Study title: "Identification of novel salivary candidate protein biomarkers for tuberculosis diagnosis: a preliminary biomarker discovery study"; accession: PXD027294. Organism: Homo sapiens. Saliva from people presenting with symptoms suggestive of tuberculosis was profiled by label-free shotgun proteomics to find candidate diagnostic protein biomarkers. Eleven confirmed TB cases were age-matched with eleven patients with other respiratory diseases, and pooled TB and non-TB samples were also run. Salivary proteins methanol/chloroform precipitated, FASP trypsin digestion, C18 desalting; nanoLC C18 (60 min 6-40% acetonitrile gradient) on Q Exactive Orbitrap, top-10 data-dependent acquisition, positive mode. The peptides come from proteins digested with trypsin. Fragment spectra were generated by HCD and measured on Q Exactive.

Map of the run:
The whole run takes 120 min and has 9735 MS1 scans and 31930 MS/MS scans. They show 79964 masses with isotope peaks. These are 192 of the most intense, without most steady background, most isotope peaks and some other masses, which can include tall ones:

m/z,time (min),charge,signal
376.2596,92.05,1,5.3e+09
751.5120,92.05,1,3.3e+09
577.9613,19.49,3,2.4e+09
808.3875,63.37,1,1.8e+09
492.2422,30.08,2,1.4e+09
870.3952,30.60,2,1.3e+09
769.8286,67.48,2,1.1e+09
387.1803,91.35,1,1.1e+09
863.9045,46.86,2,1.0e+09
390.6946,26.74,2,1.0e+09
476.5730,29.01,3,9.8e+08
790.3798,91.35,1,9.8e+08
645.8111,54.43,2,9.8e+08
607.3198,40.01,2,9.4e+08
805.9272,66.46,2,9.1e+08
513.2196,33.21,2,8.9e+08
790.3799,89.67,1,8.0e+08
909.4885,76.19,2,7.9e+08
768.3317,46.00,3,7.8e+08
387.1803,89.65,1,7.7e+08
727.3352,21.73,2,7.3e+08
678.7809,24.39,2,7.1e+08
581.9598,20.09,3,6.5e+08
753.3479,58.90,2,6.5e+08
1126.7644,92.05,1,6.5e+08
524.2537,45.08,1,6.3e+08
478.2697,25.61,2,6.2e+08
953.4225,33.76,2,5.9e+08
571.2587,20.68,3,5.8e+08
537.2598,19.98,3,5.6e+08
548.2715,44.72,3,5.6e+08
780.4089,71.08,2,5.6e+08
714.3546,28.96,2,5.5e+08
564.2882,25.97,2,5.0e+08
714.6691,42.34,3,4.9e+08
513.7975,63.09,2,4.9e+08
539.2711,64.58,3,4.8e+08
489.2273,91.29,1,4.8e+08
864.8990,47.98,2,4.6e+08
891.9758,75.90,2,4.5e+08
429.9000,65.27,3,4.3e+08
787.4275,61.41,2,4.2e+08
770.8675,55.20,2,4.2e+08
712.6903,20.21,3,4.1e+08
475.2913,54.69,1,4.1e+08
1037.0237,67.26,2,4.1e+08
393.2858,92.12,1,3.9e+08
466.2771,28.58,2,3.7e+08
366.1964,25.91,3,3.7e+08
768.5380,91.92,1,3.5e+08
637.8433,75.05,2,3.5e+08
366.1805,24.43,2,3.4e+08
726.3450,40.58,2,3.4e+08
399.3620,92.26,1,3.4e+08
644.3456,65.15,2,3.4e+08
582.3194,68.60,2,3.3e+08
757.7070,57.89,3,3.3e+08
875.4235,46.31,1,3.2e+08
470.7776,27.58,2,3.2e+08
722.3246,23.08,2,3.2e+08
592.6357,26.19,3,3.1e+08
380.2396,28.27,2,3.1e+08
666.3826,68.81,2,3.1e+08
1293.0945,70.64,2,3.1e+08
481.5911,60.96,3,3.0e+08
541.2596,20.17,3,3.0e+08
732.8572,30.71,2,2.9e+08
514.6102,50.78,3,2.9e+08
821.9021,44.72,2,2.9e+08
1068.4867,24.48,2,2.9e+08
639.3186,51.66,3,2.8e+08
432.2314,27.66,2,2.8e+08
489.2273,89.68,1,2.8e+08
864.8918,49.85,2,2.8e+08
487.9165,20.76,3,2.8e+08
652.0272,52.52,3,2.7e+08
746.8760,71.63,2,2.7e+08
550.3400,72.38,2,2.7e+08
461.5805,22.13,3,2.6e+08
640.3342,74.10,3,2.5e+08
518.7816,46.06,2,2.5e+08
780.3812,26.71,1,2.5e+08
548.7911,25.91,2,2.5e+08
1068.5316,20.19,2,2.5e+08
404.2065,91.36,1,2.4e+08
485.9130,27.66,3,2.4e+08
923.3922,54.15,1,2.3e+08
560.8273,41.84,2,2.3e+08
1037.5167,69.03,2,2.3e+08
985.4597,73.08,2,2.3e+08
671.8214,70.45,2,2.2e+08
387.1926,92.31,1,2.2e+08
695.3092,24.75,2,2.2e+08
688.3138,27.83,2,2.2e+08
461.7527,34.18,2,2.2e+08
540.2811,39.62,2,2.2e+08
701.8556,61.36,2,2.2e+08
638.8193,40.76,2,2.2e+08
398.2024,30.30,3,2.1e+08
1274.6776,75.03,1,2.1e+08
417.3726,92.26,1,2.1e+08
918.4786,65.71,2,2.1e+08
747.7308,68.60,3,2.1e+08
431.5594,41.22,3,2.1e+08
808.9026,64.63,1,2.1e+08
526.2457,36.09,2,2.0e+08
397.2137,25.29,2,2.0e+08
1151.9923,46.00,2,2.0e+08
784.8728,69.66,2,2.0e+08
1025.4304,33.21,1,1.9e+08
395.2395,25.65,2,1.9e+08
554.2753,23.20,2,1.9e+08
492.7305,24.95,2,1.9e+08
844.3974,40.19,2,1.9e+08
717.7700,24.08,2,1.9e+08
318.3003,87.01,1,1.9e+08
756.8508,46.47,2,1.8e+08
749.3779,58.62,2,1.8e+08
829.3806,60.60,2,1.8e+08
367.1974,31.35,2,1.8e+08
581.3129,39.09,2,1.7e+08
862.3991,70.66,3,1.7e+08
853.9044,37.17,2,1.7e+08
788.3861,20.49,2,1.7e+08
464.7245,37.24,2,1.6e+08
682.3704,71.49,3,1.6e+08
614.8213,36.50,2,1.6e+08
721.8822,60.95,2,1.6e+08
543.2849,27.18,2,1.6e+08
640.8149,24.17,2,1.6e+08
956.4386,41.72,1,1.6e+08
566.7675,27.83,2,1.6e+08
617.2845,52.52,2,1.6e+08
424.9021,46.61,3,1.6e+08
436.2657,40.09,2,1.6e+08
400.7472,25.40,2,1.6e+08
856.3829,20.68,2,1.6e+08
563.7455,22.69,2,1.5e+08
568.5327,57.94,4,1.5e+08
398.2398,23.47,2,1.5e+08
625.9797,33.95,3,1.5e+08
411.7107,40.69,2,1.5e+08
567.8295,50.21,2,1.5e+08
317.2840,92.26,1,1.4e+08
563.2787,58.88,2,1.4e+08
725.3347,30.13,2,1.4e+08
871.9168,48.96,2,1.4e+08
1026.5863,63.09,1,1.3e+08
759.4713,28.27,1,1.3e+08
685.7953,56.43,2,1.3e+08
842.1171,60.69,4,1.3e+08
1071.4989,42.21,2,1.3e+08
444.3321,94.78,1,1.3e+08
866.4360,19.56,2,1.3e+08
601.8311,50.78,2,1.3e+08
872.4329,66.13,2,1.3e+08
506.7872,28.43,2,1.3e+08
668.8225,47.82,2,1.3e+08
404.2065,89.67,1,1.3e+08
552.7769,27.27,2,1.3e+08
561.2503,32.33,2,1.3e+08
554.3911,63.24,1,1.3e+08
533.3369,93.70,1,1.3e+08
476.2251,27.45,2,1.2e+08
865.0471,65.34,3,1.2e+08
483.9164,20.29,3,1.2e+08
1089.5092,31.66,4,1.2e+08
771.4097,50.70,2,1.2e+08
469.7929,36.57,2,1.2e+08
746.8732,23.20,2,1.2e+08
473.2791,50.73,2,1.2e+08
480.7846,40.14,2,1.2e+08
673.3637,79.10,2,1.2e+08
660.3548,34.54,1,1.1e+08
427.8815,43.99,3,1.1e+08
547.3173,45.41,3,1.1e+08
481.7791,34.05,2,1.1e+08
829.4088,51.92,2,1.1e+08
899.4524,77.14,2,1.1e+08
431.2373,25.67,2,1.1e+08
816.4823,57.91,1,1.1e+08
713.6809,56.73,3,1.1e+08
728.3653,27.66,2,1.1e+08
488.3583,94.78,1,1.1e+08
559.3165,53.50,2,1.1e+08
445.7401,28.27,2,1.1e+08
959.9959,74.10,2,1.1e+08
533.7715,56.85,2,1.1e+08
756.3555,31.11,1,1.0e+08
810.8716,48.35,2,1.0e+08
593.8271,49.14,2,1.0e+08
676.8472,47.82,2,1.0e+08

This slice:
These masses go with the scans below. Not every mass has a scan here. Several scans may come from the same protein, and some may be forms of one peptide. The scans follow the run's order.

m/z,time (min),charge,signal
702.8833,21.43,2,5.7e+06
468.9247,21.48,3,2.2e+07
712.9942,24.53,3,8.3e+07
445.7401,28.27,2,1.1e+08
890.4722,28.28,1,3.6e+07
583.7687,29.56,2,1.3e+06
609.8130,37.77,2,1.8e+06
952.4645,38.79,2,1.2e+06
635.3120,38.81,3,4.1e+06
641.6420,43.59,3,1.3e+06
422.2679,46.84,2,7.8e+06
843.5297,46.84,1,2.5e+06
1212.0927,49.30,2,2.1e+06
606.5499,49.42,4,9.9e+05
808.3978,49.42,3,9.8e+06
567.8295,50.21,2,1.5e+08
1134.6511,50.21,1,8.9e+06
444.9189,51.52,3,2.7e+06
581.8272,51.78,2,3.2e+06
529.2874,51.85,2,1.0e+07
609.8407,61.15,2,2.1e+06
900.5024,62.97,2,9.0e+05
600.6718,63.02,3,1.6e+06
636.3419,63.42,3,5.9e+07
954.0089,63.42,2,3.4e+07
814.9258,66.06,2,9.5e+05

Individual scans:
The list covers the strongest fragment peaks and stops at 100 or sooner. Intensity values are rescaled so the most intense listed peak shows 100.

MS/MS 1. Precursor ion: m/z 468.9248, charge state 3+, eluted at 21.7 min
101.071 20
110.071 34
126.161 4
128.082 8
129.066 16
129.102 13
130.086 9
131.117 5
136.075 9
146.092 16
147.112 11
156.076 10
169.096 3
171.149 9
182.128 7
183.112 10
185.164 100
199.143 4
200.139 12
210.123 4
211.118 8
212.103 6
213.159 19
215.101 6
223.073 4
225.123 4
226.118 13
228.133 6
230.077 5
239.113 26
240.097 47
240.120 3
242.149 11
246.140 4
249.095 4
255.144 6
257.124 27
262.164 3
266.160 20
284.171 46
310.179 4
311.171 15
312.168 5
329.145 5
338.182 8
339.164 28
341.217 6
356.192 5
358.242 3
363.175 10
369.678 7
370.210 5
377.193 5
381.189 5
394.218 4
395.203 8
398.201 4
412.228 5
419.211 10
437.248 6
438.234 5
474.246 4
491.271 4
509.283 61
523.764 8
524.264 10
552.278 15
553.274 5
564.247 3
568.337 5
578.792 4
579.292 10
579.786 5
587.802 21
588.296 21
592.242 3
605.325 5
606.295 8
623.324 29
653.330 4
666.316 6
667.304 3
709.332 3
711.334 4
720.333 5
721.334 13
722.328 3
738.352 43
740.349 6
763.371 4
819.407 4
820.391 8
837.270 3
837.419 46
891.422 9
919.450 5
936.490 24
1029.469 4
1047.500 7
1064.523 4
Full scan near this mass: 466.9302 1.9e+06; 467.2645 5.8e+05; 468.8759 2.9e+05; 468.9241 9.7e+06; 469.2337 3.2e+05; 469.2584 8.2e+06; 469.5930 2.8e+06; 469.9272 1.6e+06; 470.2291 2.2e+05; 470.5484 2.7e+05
What each peak is: 147.11 -> y(1) | 284.17 -> y(2) | 412.23 -> y(3) | 509.28 -> y(4) | 255.14 -> y(4)^2 | 623.32 -> y(5) | 312.17 -> y(5)^2 | 738.35 -> y(6) | 369.68 -> y(6)^2 | 837.42 -> y(7) | 419.21 -> y(7)^2 | 936.49 -> y(8) | 213.16 -> b(2) | 341.22 -> b(3) | 568.34 -> b(5) | 129.10 -> y(1)-H2O | 130.09 -> y(1)-NH3 | 266.16 -> y(2)-H2O | 394.22 -> y(3)-H2O | 395.20 -> y(3)-NH3 | 491.27 -> y(4)-H2O | 606.30 -> y(5)-NH3 | 720.33 -> y(6)-H2O | 819.41 -> y(7)-H2O | 820.39 -> y(7)-NH3 | 523.76 -> y(9)-H2O^2 | 524.26 -> y(9)-NH3^2 | 587.80 -> y(10)-H2O^2 | 588.30 -> y(10)-NH3^2 | 185.16 -> a(2) | 171.15 -> internal VV-CO | 199.14 -> internal VV | 200.14 -> internal QV-CO | 212.10 -> internal NP | 215.10 -> internal VD | 226.12 -> internal PQ | 228.13 -> internal QV | 230.08 -> internal DN | 242.15 -> internal IQ | 257.12 -> internal QQ | 329.15 -> internal VDN | 356.19 -> internal QQV | 363.18 -> internal PQH | 370.21 -> internal IQQ | 101.07 -> imm Q | 110.07 -> imm H
First choice: VIQQVVDNPQHK
Probability: 99%
From: BPI fold-containing family A member 2 (BPIFA2, Q96DR5)

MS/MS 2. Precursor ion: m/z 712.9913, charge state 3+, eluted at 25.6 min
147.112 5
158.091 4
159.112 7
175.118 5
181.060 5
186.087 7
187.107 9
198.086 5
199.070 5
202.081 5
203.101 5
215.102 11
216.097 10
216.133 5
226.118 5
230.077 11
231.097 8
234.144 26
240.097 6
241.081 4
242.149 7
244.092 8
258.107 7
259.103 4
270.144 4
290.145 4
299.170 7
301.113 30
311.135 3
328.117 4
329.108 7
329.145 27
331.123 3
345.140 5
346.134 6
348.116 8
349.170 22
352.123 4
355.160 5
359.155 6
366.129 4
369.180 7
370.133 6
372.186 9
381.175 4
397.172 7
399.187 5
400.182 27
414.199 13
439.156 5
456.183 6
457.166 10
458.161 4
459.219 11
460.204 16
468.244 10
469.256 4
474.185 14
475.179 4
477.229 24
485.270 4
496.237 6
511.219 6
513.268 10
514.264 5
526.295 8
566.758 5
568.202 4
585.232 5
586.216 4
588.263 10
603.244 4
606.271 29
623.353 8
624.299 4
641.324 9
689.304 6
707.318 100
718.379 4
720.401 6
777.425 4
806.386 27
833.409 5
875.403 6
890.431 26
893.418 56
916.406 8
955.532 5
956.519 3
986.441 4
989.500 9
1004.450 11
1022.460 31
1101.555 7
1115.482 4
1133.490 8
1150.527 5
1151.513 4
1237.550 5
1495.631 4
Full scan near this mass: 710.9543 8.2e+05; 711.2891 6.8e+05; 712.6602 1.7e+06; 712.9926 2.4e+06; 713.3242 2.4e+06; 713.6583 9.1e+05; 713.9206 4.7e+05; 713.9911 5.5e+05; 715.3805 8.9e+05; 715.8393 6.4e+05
What each peak is: 147.11 -> y(1) | 234.14 -> y(2) | 349.17 -> y(3) | 477.23 -> y(4) | 606.27 -> y(5) | 707.32 -> y(6) | 806.39 -> y(7) | 893.42 -> y(8) | 1022.46 -> y(9) | 1150.53 -> y(10) | 1237.55 -> y(11) | 215.10 -> b(2) | 329.15 -> b(3) | 400.18 -> b(4) | 513.27 -> b(5) | 641.32 -> b(6) | 216.13 -> y(2)-H2O | 459.22 -> y(4)-H2O | 460.20 -> y(4)-NH3 | 588.26 -> y(5)-H2O | 689.30 -> y(6)-H2O | 875.40 -> y(8)-H2O | 1004.45 -> y(9)-H2O | 1133.49 -> y(10)-NH3 | 566.76 -> y(10)-H2O^2 | 311.14 -> b(3)-H2O | 496.24 -> b(5)-NH3 | 624.30 -> b(6)-NH3 | 187.11 -> a(2) | 372.19 -> a(4) | 485.27 -> a(5) | 158.09 -> internal NA-CO | 186.09 -> internal NA | 198.09 -> internal QS-H2O | 202.08 -> internal NS | 203.10 -> internal TE-CO | 216.10 -> internal QS | 230.08 -> internal DN | 231.10 -> internal TE | 240.10 -> internal QE-H2O | 242.15 -> internal LQ | 244.09 -> internal QD | 258.11 -> internal QE | 259.10 -> internal SGN | 299.17 -> internal NAL | 301.11 -> internal DNA | 331.12 -> internal QDS | 345.14 -> internal SQE | 346.13 -> internal SGNS | 359.16 -> internal TEQ | 414.20 -> internal DNAL | 474.19 -> internal TEQD
First choice: VDNALQSGNSQESVTEQDSK via the M+1 peak
Probability: 60%
Other contenders: VDNALQSGN(+0.98)SQESVTEQDSK, 25%
From: Immunoglobulin kappa light chain (P0DOX7) (or a close relative)

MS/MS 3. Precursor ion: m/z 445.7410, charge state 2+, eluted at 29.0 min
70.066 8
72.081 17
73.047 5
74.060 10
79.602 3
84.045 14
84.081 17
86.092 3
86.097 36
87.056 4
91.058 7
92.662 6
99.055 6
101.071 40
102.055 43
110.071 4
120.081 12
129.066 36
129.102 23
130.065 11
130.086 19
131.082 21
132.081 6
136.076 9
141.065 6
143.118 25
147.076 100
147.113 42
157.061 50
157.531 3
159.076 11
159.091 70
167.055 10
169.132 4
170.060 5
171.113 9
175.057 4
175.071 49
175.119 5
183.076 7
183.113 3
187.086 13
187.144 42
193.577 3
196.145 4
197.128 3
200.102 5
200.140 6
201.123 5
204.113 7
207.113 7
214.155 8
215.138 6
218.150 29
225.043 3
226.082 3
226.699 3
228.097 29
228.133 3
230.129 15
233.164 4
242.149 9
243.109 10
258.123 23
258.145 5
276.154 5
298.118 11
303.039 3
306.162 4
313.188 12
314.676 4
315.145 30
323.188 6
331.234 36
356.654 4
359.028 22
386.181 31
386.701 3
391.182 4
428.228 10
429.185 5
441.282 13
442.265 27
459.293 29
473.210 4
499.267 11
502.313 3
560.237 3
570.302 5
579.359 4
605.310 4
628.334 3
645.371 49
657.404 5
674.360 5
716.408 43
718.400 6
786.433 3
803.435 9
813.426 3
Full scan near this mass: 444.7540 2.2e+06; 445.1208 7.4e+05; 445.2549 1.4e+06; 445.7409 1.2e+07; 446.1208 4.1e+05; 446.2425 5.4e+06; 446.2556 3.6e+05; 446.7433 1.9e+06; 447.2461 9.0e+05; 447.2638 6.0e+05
What each peak is: 147.11 -> y(1) | 218.15 -> y(2) | 331.23 -> y(3) | 459.29 -> y(4) | 645.37 -> y(5) | 323.19 -> y(5)^2 | 716.41 -> y(6) | 803.44 -> y(7) | 175.07 -> b(2) | 129.10 -> y(1)-H2O | 130.09 -> y(1)-NH3 | 200.14 -> y(2)-H2O | 201.12 -> y(2)-NH3 | 441.28 -> y(4)-H2O | 442.27 -> y(4)-NH3 | 314.68 -> y(5)-NH3^2 | 157.06 -> b(2)-H2O | 228.10 -> b(3)-H2O | 147.08 -> a(2) | 131.08 -> internal SA-CO | 141.07 -> internal SA-H2O | 159.08 -> internal SA | 214.16 -> internal QL-CO | 230.13 -> internal AW-CO | 242.15 -> internal QL | 258.12 -> internal AW | 313.19 -> internal QLA | 315.15 -> internal WQ | 386.18 -> internal AWQ | 428.23 -> internal WQL | 473.21 -> internal SAWQ | 499.27 -> internal AWQL | 84.05 -> imm Q-NH3 | 84.08 -> imm K-NH3 | 86.10 -> imm L/I | 101.07 -> imm Q | 159.09 -> imm W
First choice: SSAWQLAK
Probability: 99%
From: BPI fold-containing family A member 2 (BPIFA2, Q96DR5)

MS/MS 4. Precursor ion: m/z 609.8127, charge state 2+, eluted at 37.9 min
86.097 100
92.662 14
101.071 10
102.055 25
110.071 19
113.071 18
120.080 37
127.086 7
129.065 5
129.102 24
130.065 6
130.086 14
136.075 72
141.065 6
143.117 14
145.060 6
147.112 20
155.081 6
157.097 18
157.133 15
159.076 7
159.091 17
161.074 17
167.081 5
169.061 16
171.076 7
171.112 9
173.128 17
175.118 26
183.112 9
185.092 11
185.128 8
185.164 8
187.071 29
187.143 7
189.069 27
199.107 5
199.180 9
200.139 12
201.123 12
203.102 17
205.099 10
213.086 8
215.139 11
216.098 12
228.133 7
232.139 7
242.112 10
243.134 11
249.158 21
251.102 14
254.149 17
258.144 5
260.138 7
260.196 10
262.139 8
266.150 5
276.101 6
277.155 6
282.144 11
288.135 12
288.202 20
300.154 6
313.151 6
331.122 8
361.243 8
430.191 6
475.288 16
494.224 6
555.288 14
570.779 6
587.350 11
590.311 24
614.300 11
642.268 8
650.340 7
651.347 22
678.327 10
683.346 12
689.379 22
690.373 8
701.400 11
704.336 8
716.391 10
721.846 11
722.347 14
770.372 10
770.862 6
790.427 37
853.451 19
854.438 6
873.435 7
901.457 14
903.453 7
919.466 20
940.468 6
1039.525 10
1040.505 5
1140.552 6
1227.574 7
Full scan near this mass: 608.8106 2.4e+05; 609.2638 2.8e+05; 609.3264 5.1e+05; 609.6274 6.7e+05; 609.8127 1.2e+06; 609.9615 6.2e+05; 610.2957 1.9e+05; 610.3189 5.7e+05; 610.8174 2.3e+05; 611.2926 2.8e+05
What each peak is: 147.11 -> y(1) | 260.20 -> y(2) | 361.24 -> y(3) | 475.29 -> y(4) | 590.31 -> y(5) | 689.38 -> y(6) | 790.43 -> y(7) | 919.47 -> y(8) | 187.07 -> b(2) | 300.15 -> b(3) | 129.10 -> y(1)-H2O | 130.09 -> y(1)-NH3 | 901.46 -> y(8)-H2O | 169.06 -> b(2)-H2O | 282.14 -> b(3)-H2O | 102.06 -> a(1) | 159.08 -> a(2) | 331.12 -> internal DNT | 430.19 -> internal TVDN | 86.10 -> imm L/I
First choice: EGLETVDNTLK
Probability: 99%
From: BPI fold-containing family A member 2 (BPIFA2, Q96DR5)

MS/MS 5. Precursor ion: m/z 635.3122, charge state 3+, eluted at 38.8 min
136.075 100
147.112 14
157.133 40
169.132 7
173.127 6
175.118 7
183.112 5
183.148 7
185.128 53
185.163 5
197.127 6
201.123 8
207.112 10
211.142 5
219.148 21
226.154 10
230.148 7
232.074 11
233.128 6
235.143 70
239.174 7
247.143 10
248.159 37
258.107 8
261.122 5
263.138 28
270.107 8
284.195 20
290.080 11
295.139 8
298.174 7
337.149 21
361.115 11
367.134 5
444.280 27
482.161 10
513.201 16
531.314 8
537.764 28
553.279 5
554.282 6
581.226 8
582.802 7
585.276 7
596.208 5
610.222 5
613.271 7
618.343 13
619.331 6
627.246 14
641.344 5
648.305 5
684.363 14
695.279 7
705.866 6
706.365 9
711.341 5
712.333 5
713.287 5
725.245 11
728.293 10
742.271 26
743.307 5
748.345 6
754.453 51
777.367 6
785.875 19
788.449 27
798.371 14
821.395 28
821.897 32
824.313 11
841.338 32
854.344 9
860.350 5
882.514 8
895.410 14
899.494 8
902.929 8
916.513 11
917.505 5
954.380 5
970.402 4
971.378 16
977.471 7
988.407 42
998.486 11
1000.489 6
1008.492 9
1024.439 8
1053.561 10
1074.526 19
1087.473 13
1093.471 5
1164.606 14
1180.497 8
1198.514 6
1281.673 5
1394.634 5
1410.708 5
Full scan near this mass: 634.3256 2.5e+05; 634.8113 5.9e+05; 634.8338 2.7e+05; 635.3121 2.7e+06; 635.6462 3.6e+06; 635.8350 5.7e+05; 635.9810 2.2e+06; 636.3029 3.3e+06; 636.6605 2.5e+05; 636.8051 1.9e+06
What each peak is: 147.11 -> y(1) | 248.16 -> y(2) | 444.28 -> y(4) | 531.31 -> y(5) | 618.34 -> y(6) | 788.45 -> y(8) | 916.51 -> y(9) | 1053.56 -> y(10) | 1281.67 -> y(12) | 641.34 -> y(12)^2 | 1410.71 -> y(13) | 705.87 -> y(13)^2 | 785.88 -> y(14)^2 | 821.40 -> y(15)^2 | 902.93 -> y(16)^2 | 263.14 -> b(2) | 988.41 -> b(8) | 230.15 -> y(2)-H2O | 1164.61 -> y(11)-H2O | 582.80 -> y(11)-H2O^2 | 777.37 -> y(14)-NH3^2 | 970.40 -> b(8)-H2O | 235.14 -> a(2) | 298.17 -> internal PVT | 361.12 -> internal AC(+57.02)E | 136.08 -> imm Y | 706.37 -> y(13)^2+i | 821.90 -> y(15)^2+i
First choice: VYAC(+57.02)EVT(+27.99)HQGLSSPVTK
Probability: 90%
From: Immunoglobulin kappa light chain (P0DOX7) (or a close relative)

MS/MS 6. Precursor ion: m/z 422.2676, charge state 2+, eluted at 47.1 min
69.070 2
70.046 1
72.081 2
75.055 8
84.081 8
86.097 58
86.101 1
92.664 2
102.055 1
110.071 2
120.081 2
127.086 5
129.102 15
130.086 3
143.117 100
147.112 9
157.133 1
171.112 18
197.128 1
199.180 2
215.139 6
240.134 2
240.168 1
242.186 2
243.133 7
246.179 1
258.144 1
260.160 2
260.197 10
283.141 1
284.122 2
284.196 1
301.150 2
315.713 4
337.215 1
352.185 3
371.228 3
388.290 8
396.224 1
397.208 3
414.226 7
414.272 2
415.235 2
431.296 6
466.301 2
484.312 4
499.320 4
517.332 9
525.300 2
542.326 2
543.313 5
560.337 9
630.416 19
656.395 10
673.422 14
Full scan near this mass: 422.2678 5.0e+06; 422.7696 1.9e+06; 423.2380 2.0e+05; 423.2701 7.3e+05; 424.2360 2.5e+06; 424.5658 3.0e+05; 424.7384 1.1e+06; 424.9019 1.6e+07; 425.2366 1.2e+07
What each peak is: 147.11 -> y(1) | 260.20 -> y(2) | 431.30 -> y(3) | 560.34 -> y(4) | 673.42 -> y(5) | 337.22 -> y(5)^2 | 171.11 -> b(2) | 284.20 -> b(3) | 129.10 -> y(1)-H2O | 130.09 -> y(1)-NH3 | 242.19 -> y(2)-H2O | 414.27 -> y(3)-NH3 | 542.33 -> y(4)-H2O | 543.31 -> y(4)-NH3 | 656.40 -> y(5)-NH3 | 143.12 -> a(2) | 215.14 -> internal LE-CO | 243.13 -> internal LE | 283.14 -> internal EK(+43.01)-H2O | 301.15 -> internal EK(+43.01) | 84.08 -> imm K-NH3 | 86.10 -> imm L/I | 102.06 -> imm E
First choice: GILEK(+43.01)LK
Probability: 85%
From: BPI fold-containing family A member 2 (BPIFA2, Q96DR5) (or a close relative)

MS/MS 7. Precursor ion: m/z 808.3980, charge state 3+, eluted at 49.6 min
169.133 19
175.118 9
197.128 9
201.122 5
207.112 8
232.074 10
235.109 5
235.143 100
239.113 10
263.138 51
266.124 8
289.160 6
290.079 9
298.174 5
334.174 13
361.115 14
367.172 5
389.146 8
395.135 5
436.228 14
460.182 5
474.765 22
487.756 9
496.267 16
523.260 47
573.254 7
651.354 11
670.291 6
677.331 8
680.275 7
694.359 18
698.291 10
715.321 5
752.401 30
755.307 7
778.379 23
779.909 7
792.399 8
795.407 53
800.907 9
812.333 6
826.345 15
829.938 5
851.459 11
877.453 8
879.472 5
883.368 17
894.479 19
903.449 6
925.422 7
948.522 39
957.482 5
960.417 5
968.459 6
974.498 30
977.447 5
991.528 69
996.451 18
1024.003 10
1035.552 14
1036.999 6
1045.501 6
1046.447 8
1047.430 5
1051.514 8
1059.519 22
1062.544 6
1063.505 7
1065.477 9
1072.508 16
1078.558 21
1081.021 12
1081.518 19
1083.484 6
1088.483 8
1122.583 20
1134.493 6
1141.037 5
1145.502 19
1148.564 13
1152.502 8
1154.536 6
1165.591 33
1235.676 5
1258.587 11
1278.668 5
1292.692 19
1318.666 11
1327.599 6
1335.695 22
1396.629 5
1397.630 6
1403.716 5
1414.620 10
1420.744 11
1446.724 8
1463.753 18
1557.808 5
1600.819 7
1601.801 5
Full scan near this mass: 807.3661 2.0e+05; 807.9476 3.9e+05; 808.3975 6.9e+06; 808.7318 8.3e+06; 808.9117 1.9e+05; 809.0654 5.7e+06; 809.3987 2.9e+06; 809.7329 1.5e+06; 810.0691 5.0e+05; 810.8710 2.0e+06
Compared with scan 5, the neutral mass is about 519.26 Da heavier. Recurring here: scan 5's b(2). Moved by the same mass, divided by the ion's charge: that scan's y(14)^2 to 1045.50 (y(18)^2 here), y(15)^2 to 1081.02 (y(19)^2 here).
What each peak is: 175.12 -> y(1) | 289.16 -> y(2) | 436.23 -> y(3) | 523.26 -> y(4) | 694.36 -> y(5) | 795.41 -> y(6) | 894.48 -> y(7) | 991.53 -> y(8) | 496.27 -> y(8)^2 | 1078.56 -> y(9) | 1165.59 -> y(10) | 1278.67 -> y(11) | 1335.70 -> y(12) | 1463.75 -> y(13) | 1600.82 -> y(14) | 800.91 -> y(14)^2 | 1045.50 -> y(18)^2 | 1081.02 -> y(19)^2 | 263.14 -> b(2) | 334.17 -> b(3) | 960.42 -> b(8) | 1088.48 -> b(9) | 1145.50 -> b(10) | 573.25 -> b(10)^2 | 1258.59 -> b(11) | 677.33 -> y(5)-NH3 | 778.38 -> y(6)-NH3 | 877.45 -> y(7)-NH3 | 974.50 -> y(8)-NH3 | 487.76 -> y(8)-NH3^2 | 1148.56 -> y(10)-NH3 | 1318.67 -> y(12)-NH3 | 1446.72 -> y(13)-NH3 | 792.40 -> y(14)-NH3^2 | 1037.00 -> y(18)-NH3^2 | 1072.51 -> y(19)-NH3^2 | 1327.60 -> b(12)-H2O | 235.14 -> a(2) | 169.13 -> internal PV-CO | 197.13 -> internal PV | 201.12 -> internal VT | 232.07 -> internal AC(+57.02) | 239.11 -> internal TH | 266.12 -> internal HQ | 290.08 -> internal C(+57.02)E | 298.17 -> internal PVT | 361.12 -> internal AC(+57.02)E | 367.17 -> internal THQ | 389.15 -> internal C(+57.02)EV | 395.14 -> internal YAC(+57.02) | 460.18 -> internal AC(+57.02)EV | 1081.52 -> y(19)^2+i
First choice: VYAC(+57.02)EVTHQGLSSPVTK(+43.01)SFNR
Probability: 90%
From: Immunoglobulin kappa light chain (P0DOX7) (or a close relative)

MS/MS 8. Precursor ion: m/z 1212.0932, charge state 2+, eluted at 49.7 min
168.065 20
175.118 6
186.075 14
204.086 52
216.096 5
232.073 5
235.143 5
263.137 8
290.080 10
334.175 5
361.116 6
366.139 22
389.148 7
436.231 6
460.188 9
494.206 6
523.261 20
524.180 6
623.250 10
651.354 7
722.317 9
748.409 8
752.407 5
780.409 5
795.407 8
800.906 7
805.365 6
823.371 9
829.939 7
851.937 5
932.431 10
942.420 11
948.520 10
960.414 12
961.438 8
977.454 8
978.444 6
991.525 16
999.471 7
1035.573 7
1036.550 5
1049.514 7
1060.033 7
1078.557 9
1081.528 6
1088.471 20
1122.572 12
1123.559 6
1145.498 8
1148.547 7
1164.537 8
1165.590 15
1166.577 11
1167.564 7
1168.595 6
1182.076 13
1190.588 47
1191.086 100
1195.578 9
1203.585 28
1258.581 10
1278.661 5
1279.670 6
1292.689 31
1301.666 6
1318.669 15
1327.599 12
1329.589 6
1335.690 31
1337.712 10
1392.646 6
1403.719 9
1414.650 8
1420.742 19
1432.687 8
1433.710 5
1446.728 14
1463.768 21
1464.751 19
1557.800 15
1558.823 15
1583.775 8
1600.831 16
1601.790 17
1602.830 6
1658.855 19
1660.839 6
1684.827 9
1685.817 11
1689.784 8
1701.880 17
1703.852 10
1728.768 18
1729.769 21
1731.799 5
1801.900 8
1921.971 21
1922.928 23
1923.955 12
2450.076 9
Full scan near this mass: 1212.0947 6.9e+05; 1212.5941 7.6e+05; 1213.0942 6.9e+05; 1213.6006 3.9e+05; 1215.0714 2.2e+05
Same neutral mass as scan 7, at another charge and at about the same time. Shared peaks include scan 7's y(8), y(9), y(10), y(11), y(12), y(13), y(14) and y(14)^2.
What each peak is: 175.12 -> y(1) | 436.23 -> y(3) | 523.26 -> y(4) | 795.41 -> y(6) | 991.53 -> y(8) | 1078.56 -> y(9) | 1165.59 -> y(10) | 1278.66 -> y(11) | 1335.69 -> y(12) | 1463.77 -> y(13) | 1600.83 -> y(14) | 800.91 -> y(14)^2 | 1701.88 -> y(15) | 263.14 -> b(2) | 334.18 -> b(3) | 494.21 -> b(4) | 623.25 -> b(5) | 722.32 -> b(6) | 823.37 -> b(7) | 960.41 -> b(8) | 1088.47 -> b(9) | 1145.50 -> b(10) | 1258.58 -> b(11) | 1148.55 -> y(10)-NH3 | 1318.67 -> y(12)-NH3 | 1446.73 -> y(13)-NH3 | 1583.78 -> y(14)-NH3 | 1684.83 -> y(15)-NH3 | 805.37 -> b(7)-H2O | 942.42 -> b(8)-H2O | 1327.60 -> b(12)-H2O | 1414.65 -> b(13)-H2O | 235.14 -> a(2) | 932.43 -> a(8) | 1203.59 -> precursor-NH3^2 | 361.12 -> internal AC(+57.02)E | 389.15 -> internal C(+57.02)EV | 524.18 -> internal YAC(+57.02)E | 1279.67 -> y(11)+i | 1685.82 -> y(15)-NH3+i
First choice: VYAC(+57.02)EVTHQGLSSPVTK(+43.01)SFNR
Probability: 65%
From: Immunoglobulin kappa light chain (P0DOX7) (or a close relative), if the peptide is right

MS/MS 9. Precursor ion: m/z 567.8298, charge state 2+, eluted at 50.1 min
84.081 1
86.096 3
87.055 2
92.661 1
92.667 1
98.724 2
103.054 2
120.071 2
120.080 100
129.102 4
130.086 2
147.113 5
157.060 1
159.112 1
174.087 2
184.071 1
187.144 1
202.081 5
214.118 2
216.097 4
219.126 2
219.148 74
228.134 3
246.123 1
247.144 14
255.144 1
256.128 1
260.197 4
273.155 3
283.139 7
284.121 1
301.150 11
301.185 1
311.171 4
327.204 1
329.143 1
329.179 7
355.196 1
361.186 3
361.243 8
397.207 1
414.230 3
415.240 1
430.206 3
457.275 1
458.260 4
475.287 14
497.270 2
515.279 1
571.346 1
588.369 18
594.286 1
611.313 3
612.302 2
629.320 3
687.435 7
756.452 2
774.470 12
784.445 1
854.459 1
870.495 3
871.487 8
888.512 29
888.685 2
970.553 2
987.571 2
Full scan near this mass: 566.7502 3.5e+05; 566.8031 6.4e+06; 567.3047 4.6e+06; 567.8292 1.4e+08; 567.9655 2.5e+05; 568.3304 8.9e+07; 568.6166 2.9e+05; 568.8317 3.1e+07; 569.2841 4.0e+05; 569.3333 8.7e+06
What each peak is: 147.11 -> y(1) | 260.20 -> y(2) | 361.24 -> y(3) | 475.29 -> y(4) | 588.37 -> y(5) | 687.44 -> y(6) | 774.47 -> y(7) | 888.51 -> y(8) | 247.14 -> b(2) | 361.19 -> b(3) | 129.10 -> y(1)-H2O | 130.09 -> y(1)-NH3 | 457.28 -> y(4)-H2O | 458.26 -> y(4)-NH3 | 571.35 -> y(5)-NH3 | 756.45 -> y(7)-H2O | 870.50 -> y(8)-H2O | 871.49 -> y(8)-NH3 | 430.21 -> b(4)-H2O | 219.15 -> a(2) | 174.09 -> internal NS-CO | 184.07 -> internal NS-H2O | 202.08 -> internal NS | 214.12 -> internal VN | 216.10 -> internal NT | 228.13 -> internal IN | 283.14 -> internal VNS-H2O | 301.15 -> internal VNS | 311.17 -> internal INT-H2O | 327.20 -> internal VIN | 329.18 -> internal INT | 414.23 -> internal NSVI | 84.08 -> imm K-NH3 | 86.10 -> imm L/I | 87.06 -> imm N | 120.08 -> imm F
First choice: FVNSVINTLK
Probability: 99%
From: BPI fold-containing family A member 2 (BPIFA2, Q96DR5)

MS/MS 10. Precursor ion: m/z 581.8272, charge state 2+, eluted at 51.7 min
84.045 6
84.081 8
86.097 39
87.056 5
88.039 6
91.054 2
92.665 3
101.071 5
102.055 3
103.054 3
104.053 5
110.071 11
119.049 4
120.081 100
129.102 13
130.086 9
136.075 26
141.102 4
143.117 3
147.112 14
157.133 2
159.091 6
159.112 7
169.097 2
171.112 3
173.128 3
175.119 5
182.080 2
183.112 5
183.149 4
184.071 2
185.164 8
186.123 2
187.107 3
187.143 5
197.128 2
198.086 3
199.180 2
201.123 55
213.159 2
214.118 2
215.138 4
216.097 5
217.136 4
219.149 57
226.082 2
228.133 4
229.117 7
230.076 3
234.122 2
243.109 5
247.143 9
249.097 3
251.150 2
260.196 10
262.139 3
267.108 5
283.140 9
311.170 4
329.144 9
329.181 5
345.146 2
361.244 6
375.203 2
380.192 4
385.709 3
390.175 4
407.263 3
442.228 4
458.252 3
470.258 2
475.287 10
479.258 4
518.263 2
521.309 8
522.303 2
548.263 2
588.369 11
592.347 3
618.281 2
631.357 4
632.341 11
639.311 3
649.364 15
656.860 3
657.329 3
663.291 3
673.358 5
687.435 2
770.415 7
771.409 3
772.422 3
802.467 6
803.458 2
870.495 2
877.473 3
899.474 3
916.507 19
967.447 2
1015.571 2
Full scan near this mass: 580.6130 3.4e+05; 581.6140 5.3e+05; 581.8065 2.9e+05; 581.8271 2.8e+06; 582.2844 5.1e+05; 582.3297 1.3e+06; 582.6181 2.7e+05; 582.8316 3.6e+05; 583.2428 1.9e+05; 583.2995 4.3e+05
Compared with scan 9, this peptide measures about 27.99 Da heavier. Recurring here: that scan's b(2), y(1), y(2), y(3), y(4), y(5) and y(6). Shifted by that mass: that scan's y(7) to 802.47, y(8) to 916.51.
What each peak is: 147.11 -> y(1) | 260.20 -> y(2) | 361.24 -> y(3) | 475.29 -> y(4) | 588.37 -> y(5) | 687.44 -> y(6) | 802.47 -> y(7) | 916.51 -> y(8) | 1015.57 -> y(9) | 247.14 -> b(2) | 129.10 -> y(1)-H2O | 130.09 -> y(1)-NH3 | 899.47 -> y(8)-NH3 | 219.15 -> a(2) | 185.16 -> internal VI-CO | 186.12 -> internal VN-CO | 187.14 -> internal TL-CO | 197.13 -> internal TL-H2O | 198.09 -> internal NT-H2O | 213.16 -> internal VI | 214.12 -> internal VN | 215.14 -> internal TL | 216.10 -> internal NT | 228.13 -> internal IN | 230.08 -> internal NS(+27.99) | 311.17 -> internal INT-H2O | 329.14 -> internal VNS(+27.99) | 329.18 -> internal INT | 442.23 -> internal NS(+27.99)VI | 84.08 -> imm K-NH3 | 86.10 -> imm L/I | 87.06 -> imm N | 120.08 -> imm F
First choice: FVNS(+27.99)VINTLK
Probability: 90%
From: BPI fold-containing family A member 2 (BPIFA2, Q96DR5)

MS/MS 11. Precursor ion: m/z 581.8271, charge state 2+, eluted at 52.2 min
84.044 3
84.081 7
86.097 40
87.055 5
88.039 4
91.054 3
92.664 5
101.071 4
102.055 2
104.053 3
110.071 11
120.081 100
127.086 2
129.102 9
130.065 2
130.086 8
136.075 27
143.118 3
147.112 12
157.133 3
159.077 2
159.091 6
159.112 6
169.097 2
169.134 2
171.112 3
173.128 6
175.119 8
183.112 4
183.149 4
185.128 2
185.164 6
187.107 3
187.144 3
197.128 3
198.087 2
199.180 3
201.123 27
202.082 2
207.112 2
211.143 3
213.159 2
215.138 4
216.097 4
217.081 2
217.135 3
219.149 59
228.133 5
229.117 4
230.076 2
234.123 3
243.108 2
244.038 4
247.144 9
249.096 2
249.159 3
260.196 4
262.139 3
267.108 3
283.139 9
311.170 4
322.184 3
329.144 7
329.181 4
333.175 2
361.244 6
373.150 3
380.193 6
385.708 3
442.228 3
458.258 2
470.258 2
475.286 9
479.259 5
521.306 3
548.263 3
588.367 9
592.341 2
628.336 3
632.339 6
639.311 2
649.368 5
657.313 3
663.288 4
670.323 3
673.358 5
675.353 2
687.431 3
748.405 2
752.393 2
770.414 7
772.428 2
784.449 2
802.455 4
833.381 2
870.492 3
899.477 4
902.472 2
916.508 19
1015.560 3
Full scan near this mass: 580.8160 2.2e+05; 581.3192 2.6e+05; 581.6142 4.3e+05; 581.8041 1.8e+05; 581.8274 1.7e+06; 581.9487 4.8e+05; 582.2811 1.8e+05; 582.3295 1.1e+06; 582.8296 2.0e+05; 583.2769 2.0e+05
Same precursor as scan 10. The peaks in common include that scan's y(2), y(3), y(4), y(5), y(6), y(7), y(8) and y(9).
What each peak is: 147.11 -> y(1) | 260.20 -> y(2) | 361.24 -> y(3) | 475.29 -> y(4) | 588.37 -> y(5) | 687.43 -> y(6) | 802.46 -> y(7) | 916.51 -> y(8) | 1015.56 -> y(9) | 247.14 -> b(2) | 129.10 -> y(1)-H2O | 130.09 -> y(1)-NH3 | 458.26 -> y(4)-NH3 | 784.45 -> y(7)-H2O | 899.48 -> y(8)-NH3 | 219.15 -> a(2) | 185.16 -> internal VI-CO | 187.14 -> internal TL-CO | 197.13 -> internal TL-H2O | 198.09 -> internal NT-H2O | 202.08 -> internal NS(+27.99)-CO | 213.16 -> internal VI | 215.14 -> internal TL | 216.10 -> internal NT | 228.13 -> internal IN | 230.08 -> internal NS(+27.99) | 311.17 -> internal INT-H2O | 329.14 -> internal VNS(+27.99) | 329.18 -> internal INT | 442.23 -> internal NS(+27.99)VI | 84.08 -> imm K-NH3 | 86.10 -> imm L/I | 87.06 -> imm N | 120.08 -> imm F
First choice: FVNS(+27.99)VINTLK
Probability: 90%
From: BPI fold-containing family A member 2 (BPIFA2, Q96DR5)

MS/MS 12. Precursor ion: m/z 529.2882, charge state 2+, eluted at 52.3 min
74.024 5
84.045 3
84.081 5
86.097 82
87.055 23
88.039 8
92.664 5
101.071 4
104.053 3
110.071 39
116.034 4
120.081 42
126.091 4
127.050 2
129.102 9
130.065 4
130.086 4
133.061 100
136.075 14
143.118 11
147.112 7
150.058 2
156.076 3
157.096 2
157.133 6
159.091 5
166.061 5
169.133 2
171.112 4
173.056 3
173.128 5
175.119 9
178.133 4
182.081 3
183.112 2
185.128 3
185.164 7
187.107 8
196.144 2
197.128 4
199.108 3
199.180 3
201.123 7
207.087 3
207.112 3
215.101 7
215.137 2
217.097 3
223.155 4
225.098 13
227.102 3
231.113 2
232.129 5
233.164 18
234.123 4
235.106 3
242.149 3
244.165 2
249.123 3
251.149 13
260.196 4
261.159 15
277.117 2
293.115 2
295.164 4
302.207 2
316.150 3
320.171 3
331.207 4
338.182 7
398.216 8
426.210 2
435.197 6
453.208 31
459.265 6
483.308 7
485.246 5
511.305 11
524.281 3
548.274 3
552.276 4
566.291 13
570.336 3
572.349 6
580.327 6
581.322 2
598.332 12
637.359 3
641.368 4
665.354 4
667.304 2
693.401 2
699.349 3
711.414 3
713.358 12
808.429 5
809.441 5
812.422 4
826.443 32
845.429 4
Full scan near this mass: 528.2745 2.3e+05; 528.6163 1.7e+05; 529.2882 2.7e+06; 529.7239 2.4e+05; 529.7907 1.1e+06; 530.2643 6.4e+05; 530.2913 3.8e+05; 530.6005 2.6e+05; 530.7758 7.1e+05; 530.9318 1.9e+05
What each peak is: 133.06 -> y(1) | 232.13 -> y(2) | 261.16 -> b(2) | 511.31 -> b(4) | 598.33 -> b(5) | 711.41 -> b(6) | 826.44 -> b(7) | 116.03 -> y(1)-NH3 | 215.10 -> y(2)-NH3 | 667.30 -> y(6)-NH3 | 580.33 -> b(5)-H2O | 693.40 -> b(6)-H2O | 808.43 -> b(7)-H2O | 233.16 -> a(2) | 483.31 -> a(4) | 570.34 -> a(5) | 173.13 -> internal SL-CO | 183.11 -> internal SL-H2O | 201.12 -> internal SL | 207.09 -> internal HS-H2O | 223.16 -> internal IH-CO | 225.10 -> internal HS | 251.15 -> internal IH | 316.15 -> internal SLD | 320.17 -> internal IHS-H2O | 338.18 -> internal IHS | 398.22 -> internal FIH | 453.21 -> internal HSLD | 485.25 -> internal FIHS | 86.10 -> imm L/I | 87.06 -> imm N | 88.04 -> imm D | 110.07 -> imm H | 120.08 -> imm F
First choice: IFIHSLDVN
Probability: 99%
From: BPI fold-containing family A member 2 (BPIFA2, Q96DR5)

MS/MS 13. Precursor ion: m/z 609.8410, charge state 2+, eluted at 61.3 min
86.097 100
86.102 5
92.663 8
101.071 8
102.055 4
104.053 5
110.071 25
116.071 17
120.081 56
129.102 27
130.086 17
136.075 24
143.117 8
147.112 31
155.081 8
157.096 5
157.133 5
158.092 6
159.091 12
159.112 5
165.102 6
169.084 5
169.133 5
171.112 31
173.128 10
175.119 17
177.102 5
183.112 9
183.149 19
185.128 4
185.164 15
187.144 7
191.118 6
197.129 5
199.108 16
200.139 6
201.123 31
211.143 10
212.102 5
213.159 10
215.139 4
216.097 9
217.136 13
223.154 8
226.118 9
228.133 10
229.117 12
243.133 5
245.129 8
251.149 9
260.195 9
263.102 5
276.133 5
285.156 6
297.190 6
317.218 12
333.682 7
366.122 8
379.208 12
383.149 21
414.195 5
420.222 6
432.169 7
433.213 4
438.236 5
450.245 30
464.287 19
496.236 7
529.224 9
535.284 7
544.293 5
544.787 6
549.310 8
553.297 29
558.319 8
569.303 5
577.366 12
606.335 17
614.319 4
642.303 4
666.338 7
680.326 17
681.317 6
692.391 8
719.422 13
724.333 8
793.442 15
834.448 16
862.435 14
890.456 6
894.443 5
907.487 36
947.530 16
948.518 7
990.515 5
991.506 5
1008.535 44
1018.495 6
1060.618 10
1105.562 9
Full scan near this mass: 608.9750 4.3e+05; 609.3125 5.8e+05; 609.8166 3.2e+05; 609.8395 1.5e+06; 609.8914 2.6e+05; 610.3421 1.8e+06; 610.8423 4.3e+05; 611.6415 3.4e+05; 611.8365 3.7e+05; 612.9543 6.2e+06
What each peak is: 147.11 -> y(1) | 260.20 -> y(2) | 317.22 -> y(3) | 464.29 -> y(4) | 577.37 -> y(5) | 692.39 -> y(6) | 793.44 -> y(7) | 907.49 -> y(8) | 1008.54 -> y(9) | 553.30 -> y(10)^2 | 211.14 -> b(2) | 642.30 -> b(6) | 129.10 -> y(1)-H2O | 130.09 -> y(1)-NH3 | 890.46 -> y(8)-NH3 | 990.52 -> y(9)-H2O | 991.51 -> y(9)-NH3 | 544.29 -> y(10)-H2O^2 | 544.79 -> y(10)-NH3^2 | 183.15 -> a(2) | 414.20 -> internal PTNT | 432.17 -> internal TNTD | 529.22 -> internal PTNTD | 86.10 -> imm L/I | 120.08 -> imm F
First choice: LPTNTDIFGLK
Probability: 99%
From: BPI fold-containing family A member 2 (BPIFA2, Q96DR5)

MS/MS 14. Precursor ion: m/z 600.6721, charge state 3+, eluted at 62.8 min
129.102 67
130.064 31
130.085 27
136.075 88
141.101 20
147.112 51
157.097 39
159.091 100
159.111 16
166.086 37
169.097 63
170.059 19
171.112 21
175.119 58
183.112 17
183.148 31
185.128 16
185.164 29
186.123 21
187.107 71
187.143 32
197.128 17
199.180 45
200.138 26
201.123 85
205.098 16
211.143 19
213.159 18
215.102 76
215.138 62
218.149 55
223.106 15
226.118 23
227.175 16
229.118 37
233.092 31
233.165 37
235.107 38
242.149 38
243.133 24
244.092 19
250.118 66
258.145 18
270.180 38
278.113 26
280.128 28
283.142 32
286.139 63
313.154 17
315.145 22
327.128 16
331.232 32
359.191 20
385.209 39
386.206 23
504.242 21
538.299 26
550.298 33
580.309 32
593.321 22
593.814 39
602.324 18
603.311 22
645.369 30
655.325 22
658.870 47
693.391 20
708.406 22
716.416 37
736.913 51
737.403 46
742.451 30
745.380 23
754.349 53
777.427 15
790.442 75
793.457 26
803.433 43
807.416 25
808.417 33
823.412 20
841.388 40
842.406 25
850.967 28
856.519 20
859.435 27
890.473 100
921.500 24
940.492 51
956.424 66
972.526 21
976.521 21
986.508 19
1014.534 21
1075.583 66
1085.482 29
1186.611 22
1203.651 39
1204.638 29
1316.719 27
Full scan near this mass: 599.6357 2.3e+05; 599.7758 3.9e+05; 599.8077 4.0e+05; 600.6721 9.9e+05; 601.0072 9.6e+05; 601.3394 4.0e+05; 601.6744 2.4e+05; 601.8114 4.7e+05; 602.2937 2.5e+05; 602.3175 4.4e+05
Compared with scan 3, this peptide measures about 909.53 Da heavier. The peaks in common include scan 3's y(1), y(2), y(3), y(5), y(6) and y(7).
What each peak is: 147.11 -> y(1) | 218.15 -> y(2) | 331.23 -> y(3) | 645.37 -> y(5) | 716.42 -> y(6) | 803.43 -> y(7) | 890.47 -> y(8) | 1075.58 -> y(9) | 538.30 -> y(9)^2 | 1203.65 -> y(10) | 602.32 -> y(10)^2 | 1316.72 -> y(11) | 658.87 -> y(11)^2 | 708.41 -> y(12)^2 | 736.91 -> y(13)^2 | 793.46 -> y(14)^2 | 850.97 -> y(15)^2 | 215.10 -> b(2) | 385.21 -> b(4) | 129.10 -> y(1)-H2O | 130.09 -> y(1)-NH3 | 200.14 -> y(2)-H2O | 201.12 -> y(2)-NH3 | 1186.61 -> y(10)-NH3 | 593.32 -> y(10)-H2O^2 | 593.81 -> y(10)-NH3^2 | 187.11 -> a(2) | 270.18 -> internal LGV | 286.14 -> internal DLG | 159.09 -> imm W
First choice: VDLGVLQK(+57.02)SSAWQLAK
Probability: 90%
From: BPI fold-containing family A member 2 (BPIFA2, Q96DR5)

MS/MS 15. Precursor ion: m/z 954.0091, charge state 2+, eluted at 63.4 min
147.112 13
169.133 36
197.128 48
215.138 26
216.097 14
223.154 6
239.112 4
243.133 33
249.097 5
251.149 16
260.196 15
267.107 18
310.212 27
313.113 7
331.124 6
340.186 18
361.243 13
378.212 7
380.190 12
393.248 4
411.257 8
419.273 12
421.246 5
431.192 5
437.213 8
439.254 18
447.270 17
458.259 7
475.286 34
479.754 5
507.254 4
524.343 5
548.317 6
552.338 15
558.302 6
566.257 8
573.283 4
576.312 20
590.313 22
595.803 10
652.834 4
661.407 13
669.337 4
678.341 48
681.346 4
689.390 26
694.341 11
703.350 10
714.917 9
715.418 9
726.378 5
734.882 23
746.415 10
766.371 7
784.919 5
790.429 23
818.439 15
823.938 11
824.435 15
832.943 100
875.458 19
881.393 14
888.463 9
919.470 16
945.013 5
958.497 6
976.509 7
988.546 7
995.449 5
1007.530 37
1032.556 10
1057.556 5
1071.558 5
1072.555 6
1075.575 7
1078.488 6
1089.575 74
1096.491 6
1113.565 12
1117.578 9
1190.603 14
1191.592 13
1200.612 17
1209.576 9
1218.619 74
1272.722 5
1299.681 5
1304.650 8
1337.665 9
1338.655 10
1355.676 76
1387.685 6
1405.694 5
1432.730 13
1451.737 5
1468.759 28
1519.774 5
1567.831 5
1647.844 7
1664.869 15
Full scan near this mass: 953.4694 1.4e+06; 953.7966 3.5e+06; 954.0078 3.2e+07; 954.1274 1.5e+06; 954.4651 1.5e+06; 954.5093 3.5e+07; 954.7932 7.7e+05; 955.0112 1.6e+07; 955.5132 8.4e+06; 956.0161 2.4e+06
Relative to scan 4, the neutral mass is about 688.39 Da heavier. Recurring here: scan 4's y(1), y(2), y(3), y(4), y(5), y(7) and y(8). Shifted by that mass: scan 4's b(2) to 875.46 (b(8) here), b(3) to 988.55 (b(9) here).
What each peak is: 147.11 -> y(1) | 260.20 -> y(2) | 361.24 -> y(3) | 475.29 -> y(4) | 590.31 -> y(5) | 790.43 -> y(7) | 919.47 -> y(8) | 1032.56 -> y(9) | 1089.58 -> y(10) | 1355.68 -> y(12) | 678.34 -> y(12)^2 | 1468.76 -> y(13) | 734.88 -> y(13)^2 | 1567.83 -> y(14) | 1664.87 -> y(15) | 832.94 -> y(15)^2 | 243.13 -> b(2) | 340.19 -> b(3) | 439.25 -> b(4) | 552.34 -> b(5) | 689.39 -> b(6) | 818.44 -> b(7) | 875.46 -> b(8) | 988.55 -> b(9) | 1117.58 -> b(10) | 1432.73 -> b(13) | 458.26 -> y(4)-NH3 | 573.28 -> y(5)-NH3 | 1071.56 -> y(10)-H2O | 1072.56 -> y(10)-NH3 | 1337.67 -> y(12)-H2O | 1338.66 -> y(12)-NH3 | 669.34 -> y(12)-H2O^2 | 1451.74 -> y(13)-NH3 | 726.38 -> y(13)-NH3^2 | 823.94 -> y(15)-H2O^2 | 824.44 -> y(15)-NH3^2 | 888.46 -> y(16)-H2O^2 | 421.25 -> b(4)-H2O | 1200.61 -> b(11)-H2O | 1299.68 -> b(12)-H2O | 215.14 -> a(2) | 411.26 -> a(4) | 524.34 -> a(5) | 169.13 -> internal PV-CO | 197.13 -> internal PV | 216.10 -> internal NT | 223.15 -> internal LH-CO | 239.11 -> internal HE-CO | 249.10 -> internal HE-H2O | 251.15 -> internal LH | 267.11 -> internal HE | 310.21 -> internal PVL | 313.11 -> internal DNT-H2O | 331.12 -> internal DNT | 380.19 -> internal LHE | 437.21 -> internal LHEG | 447.27 -> internal PVLH | 576.31 -> internal PVLHE
First choice: LEPVLHEGLETVDNTLK
Probability: 99%
From: BPI fold-containing family A member 2 (BPIFA2, Q96DR5)

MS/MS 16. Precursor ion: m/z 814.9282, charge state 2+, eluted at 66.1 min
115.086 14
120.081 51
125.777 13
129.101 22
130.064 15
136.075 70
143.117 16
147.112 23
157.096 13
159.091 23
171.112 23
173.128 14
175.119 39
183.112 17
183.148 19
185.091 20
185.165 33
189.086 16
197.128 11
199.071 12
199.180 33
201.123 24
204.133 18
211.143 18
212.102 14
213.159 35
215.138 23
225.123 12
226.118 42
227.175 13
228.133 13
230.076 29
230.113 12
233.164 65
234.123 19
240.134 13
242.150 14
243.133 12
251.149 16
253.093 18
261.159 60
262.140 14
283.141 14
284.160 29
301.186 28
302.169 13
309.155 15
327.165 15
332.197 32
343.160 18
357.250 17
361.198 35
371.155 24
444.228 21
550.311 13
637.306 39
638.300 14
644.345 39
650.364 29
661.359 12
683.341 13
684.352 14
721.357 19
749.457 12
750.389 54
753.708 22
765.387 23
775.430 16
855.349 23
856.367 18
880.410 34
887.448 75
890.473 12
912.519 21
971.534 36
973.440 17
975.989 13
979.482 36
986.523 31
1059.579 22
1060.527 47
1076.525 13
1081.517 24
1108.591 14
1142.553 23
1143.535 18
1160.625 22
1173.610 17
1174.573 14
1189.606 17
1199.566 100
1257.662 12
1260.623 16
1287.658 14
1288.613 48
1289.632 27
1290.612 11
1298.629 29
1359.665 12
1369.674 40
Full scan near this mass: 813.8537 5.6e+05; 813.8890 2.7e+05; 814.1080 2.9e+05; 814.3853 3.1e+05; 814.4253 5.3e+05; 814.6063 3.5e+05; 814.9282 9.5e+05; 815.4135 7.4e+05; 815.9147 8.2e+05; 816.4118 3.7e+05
What each peak is: 147.11 -> y(1) | 262.14 -> y(2) | 661.36 -> y(6) | 1060.53 -> y(10) | 1173.61 -> y(11) | 1287.66 -> y(12) | 227.18 -> b(2) | 129.10 -> y(1)-H2O | 199.18 -> a(2)
First choice: LLDNLGNDLSNVVDK
Probability: 85%
From: BPI fold-containing family A member 2 (BPIFA2, Q96DR5)

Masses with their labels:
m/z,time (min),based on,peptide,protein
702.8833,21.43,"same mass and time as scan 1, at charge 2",VIQQVVDNPQHK,BPIFA2
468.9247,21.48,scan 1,VIQQVVDNPQHK,BPIFA2
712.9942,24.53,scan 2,VDNALQSGNSQESVTEQDSK via the M+1 peak (modification uncertain),Immunoglobulin kappa light chain (P0DOX7) (or a close relative)
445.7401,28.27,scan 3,SSAWQLAK,BPIFA2
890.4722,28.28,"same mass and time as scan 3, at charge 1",SSAWQLAK,BPIFA2
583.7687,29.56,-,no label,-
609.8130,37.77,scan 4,EGLETVDNTLK,BPIFA2
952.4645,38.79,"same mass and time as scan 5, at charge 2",VYAC(+57.02)EVT(+27.99)HQGLSSPVTK,Immunoglobulin kappa light chain (P0DOX7) (or a close relative)
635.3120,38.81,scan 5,VYAC(+57.02)EVT(+27.99)HQGLSSPVTK,Immunoglobulin kappa light chain (P0DOX7) (or a close relative)
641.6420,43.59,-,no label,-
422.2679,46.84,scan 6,GILEK(+43.01)LK,BPIFA2 (or a close relative)
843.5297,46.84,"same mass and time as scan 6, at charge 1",GILEK(+43.01)LK,BPIFA2 (or a close relative)
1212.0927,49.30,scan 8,VYAC(+57.02)EVTHQGLSSPVTK(+43.01)SFNR (uncertain),"Immunoglobulin kappa light chain (P0DOX7) (or a close relative), if the peptide is right"
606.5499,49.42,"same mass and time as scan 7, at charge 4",VYAC(+57.02)EVTHQGLSSPVTK(+43.01)SFNR,Immunoglobulin kappa light chain (P0DOX7) (or a close relative)
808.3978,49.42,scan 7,VYAC(+57.02)EVTHQGLSSPVTK(+43.01)SFNR,Immunoglobulin kappa light chain (P0DOX7) (or a close relative)
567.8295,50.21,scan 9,FVNSVINTLK,BPIFA2
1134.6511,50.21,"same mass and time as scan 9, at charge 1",FVNSVINTLK,BPIFA2
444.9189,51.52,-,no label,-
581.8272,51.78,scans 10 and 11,FVNS(+27.99)VINTLK,BPIFA2
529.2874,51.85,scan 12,IFIHSLDVN,BPIFA2
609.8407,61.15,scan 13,LPTNTDIFGLK,BPIFA2
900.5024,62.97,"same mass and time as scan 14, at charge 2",VDLGVLQK(+57.02)SSAWQLAK,BPIFA2
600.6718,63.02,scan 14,VDLGVLQK(+57.02)SSAWQLAK,BPIFA2
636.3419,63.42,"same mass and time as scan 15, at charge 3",LEPVLHEGLETVDNTLK,BPIFA2
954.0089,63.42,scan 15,LEPVLHEGLETVDNTLK,BPIFA2
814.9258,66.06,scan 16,LLDNLGNDLSNVVDK,BPIFA2

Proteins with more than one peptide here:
- Scans 1, 3, 4, 6, 9, 10, 11, 12, 13, 14, 15 and 16: 10 peptides of BPI fold-containing family A member 2 (BPIFA2, Q96DR5). These scans cover residues 21-75, 93-103, 196-205 and 222-242 of its 249 residues. 1 of the peptides could also come from a close relative.
- Scans 2, 5 and 7: 3 peptides of Immunoglobulin kappa light chain (P0DOX7). These scans cover residues 150-169 and 191-211 of its 214 residues. Each could also come from a close relative. Scan 8 may belong here too.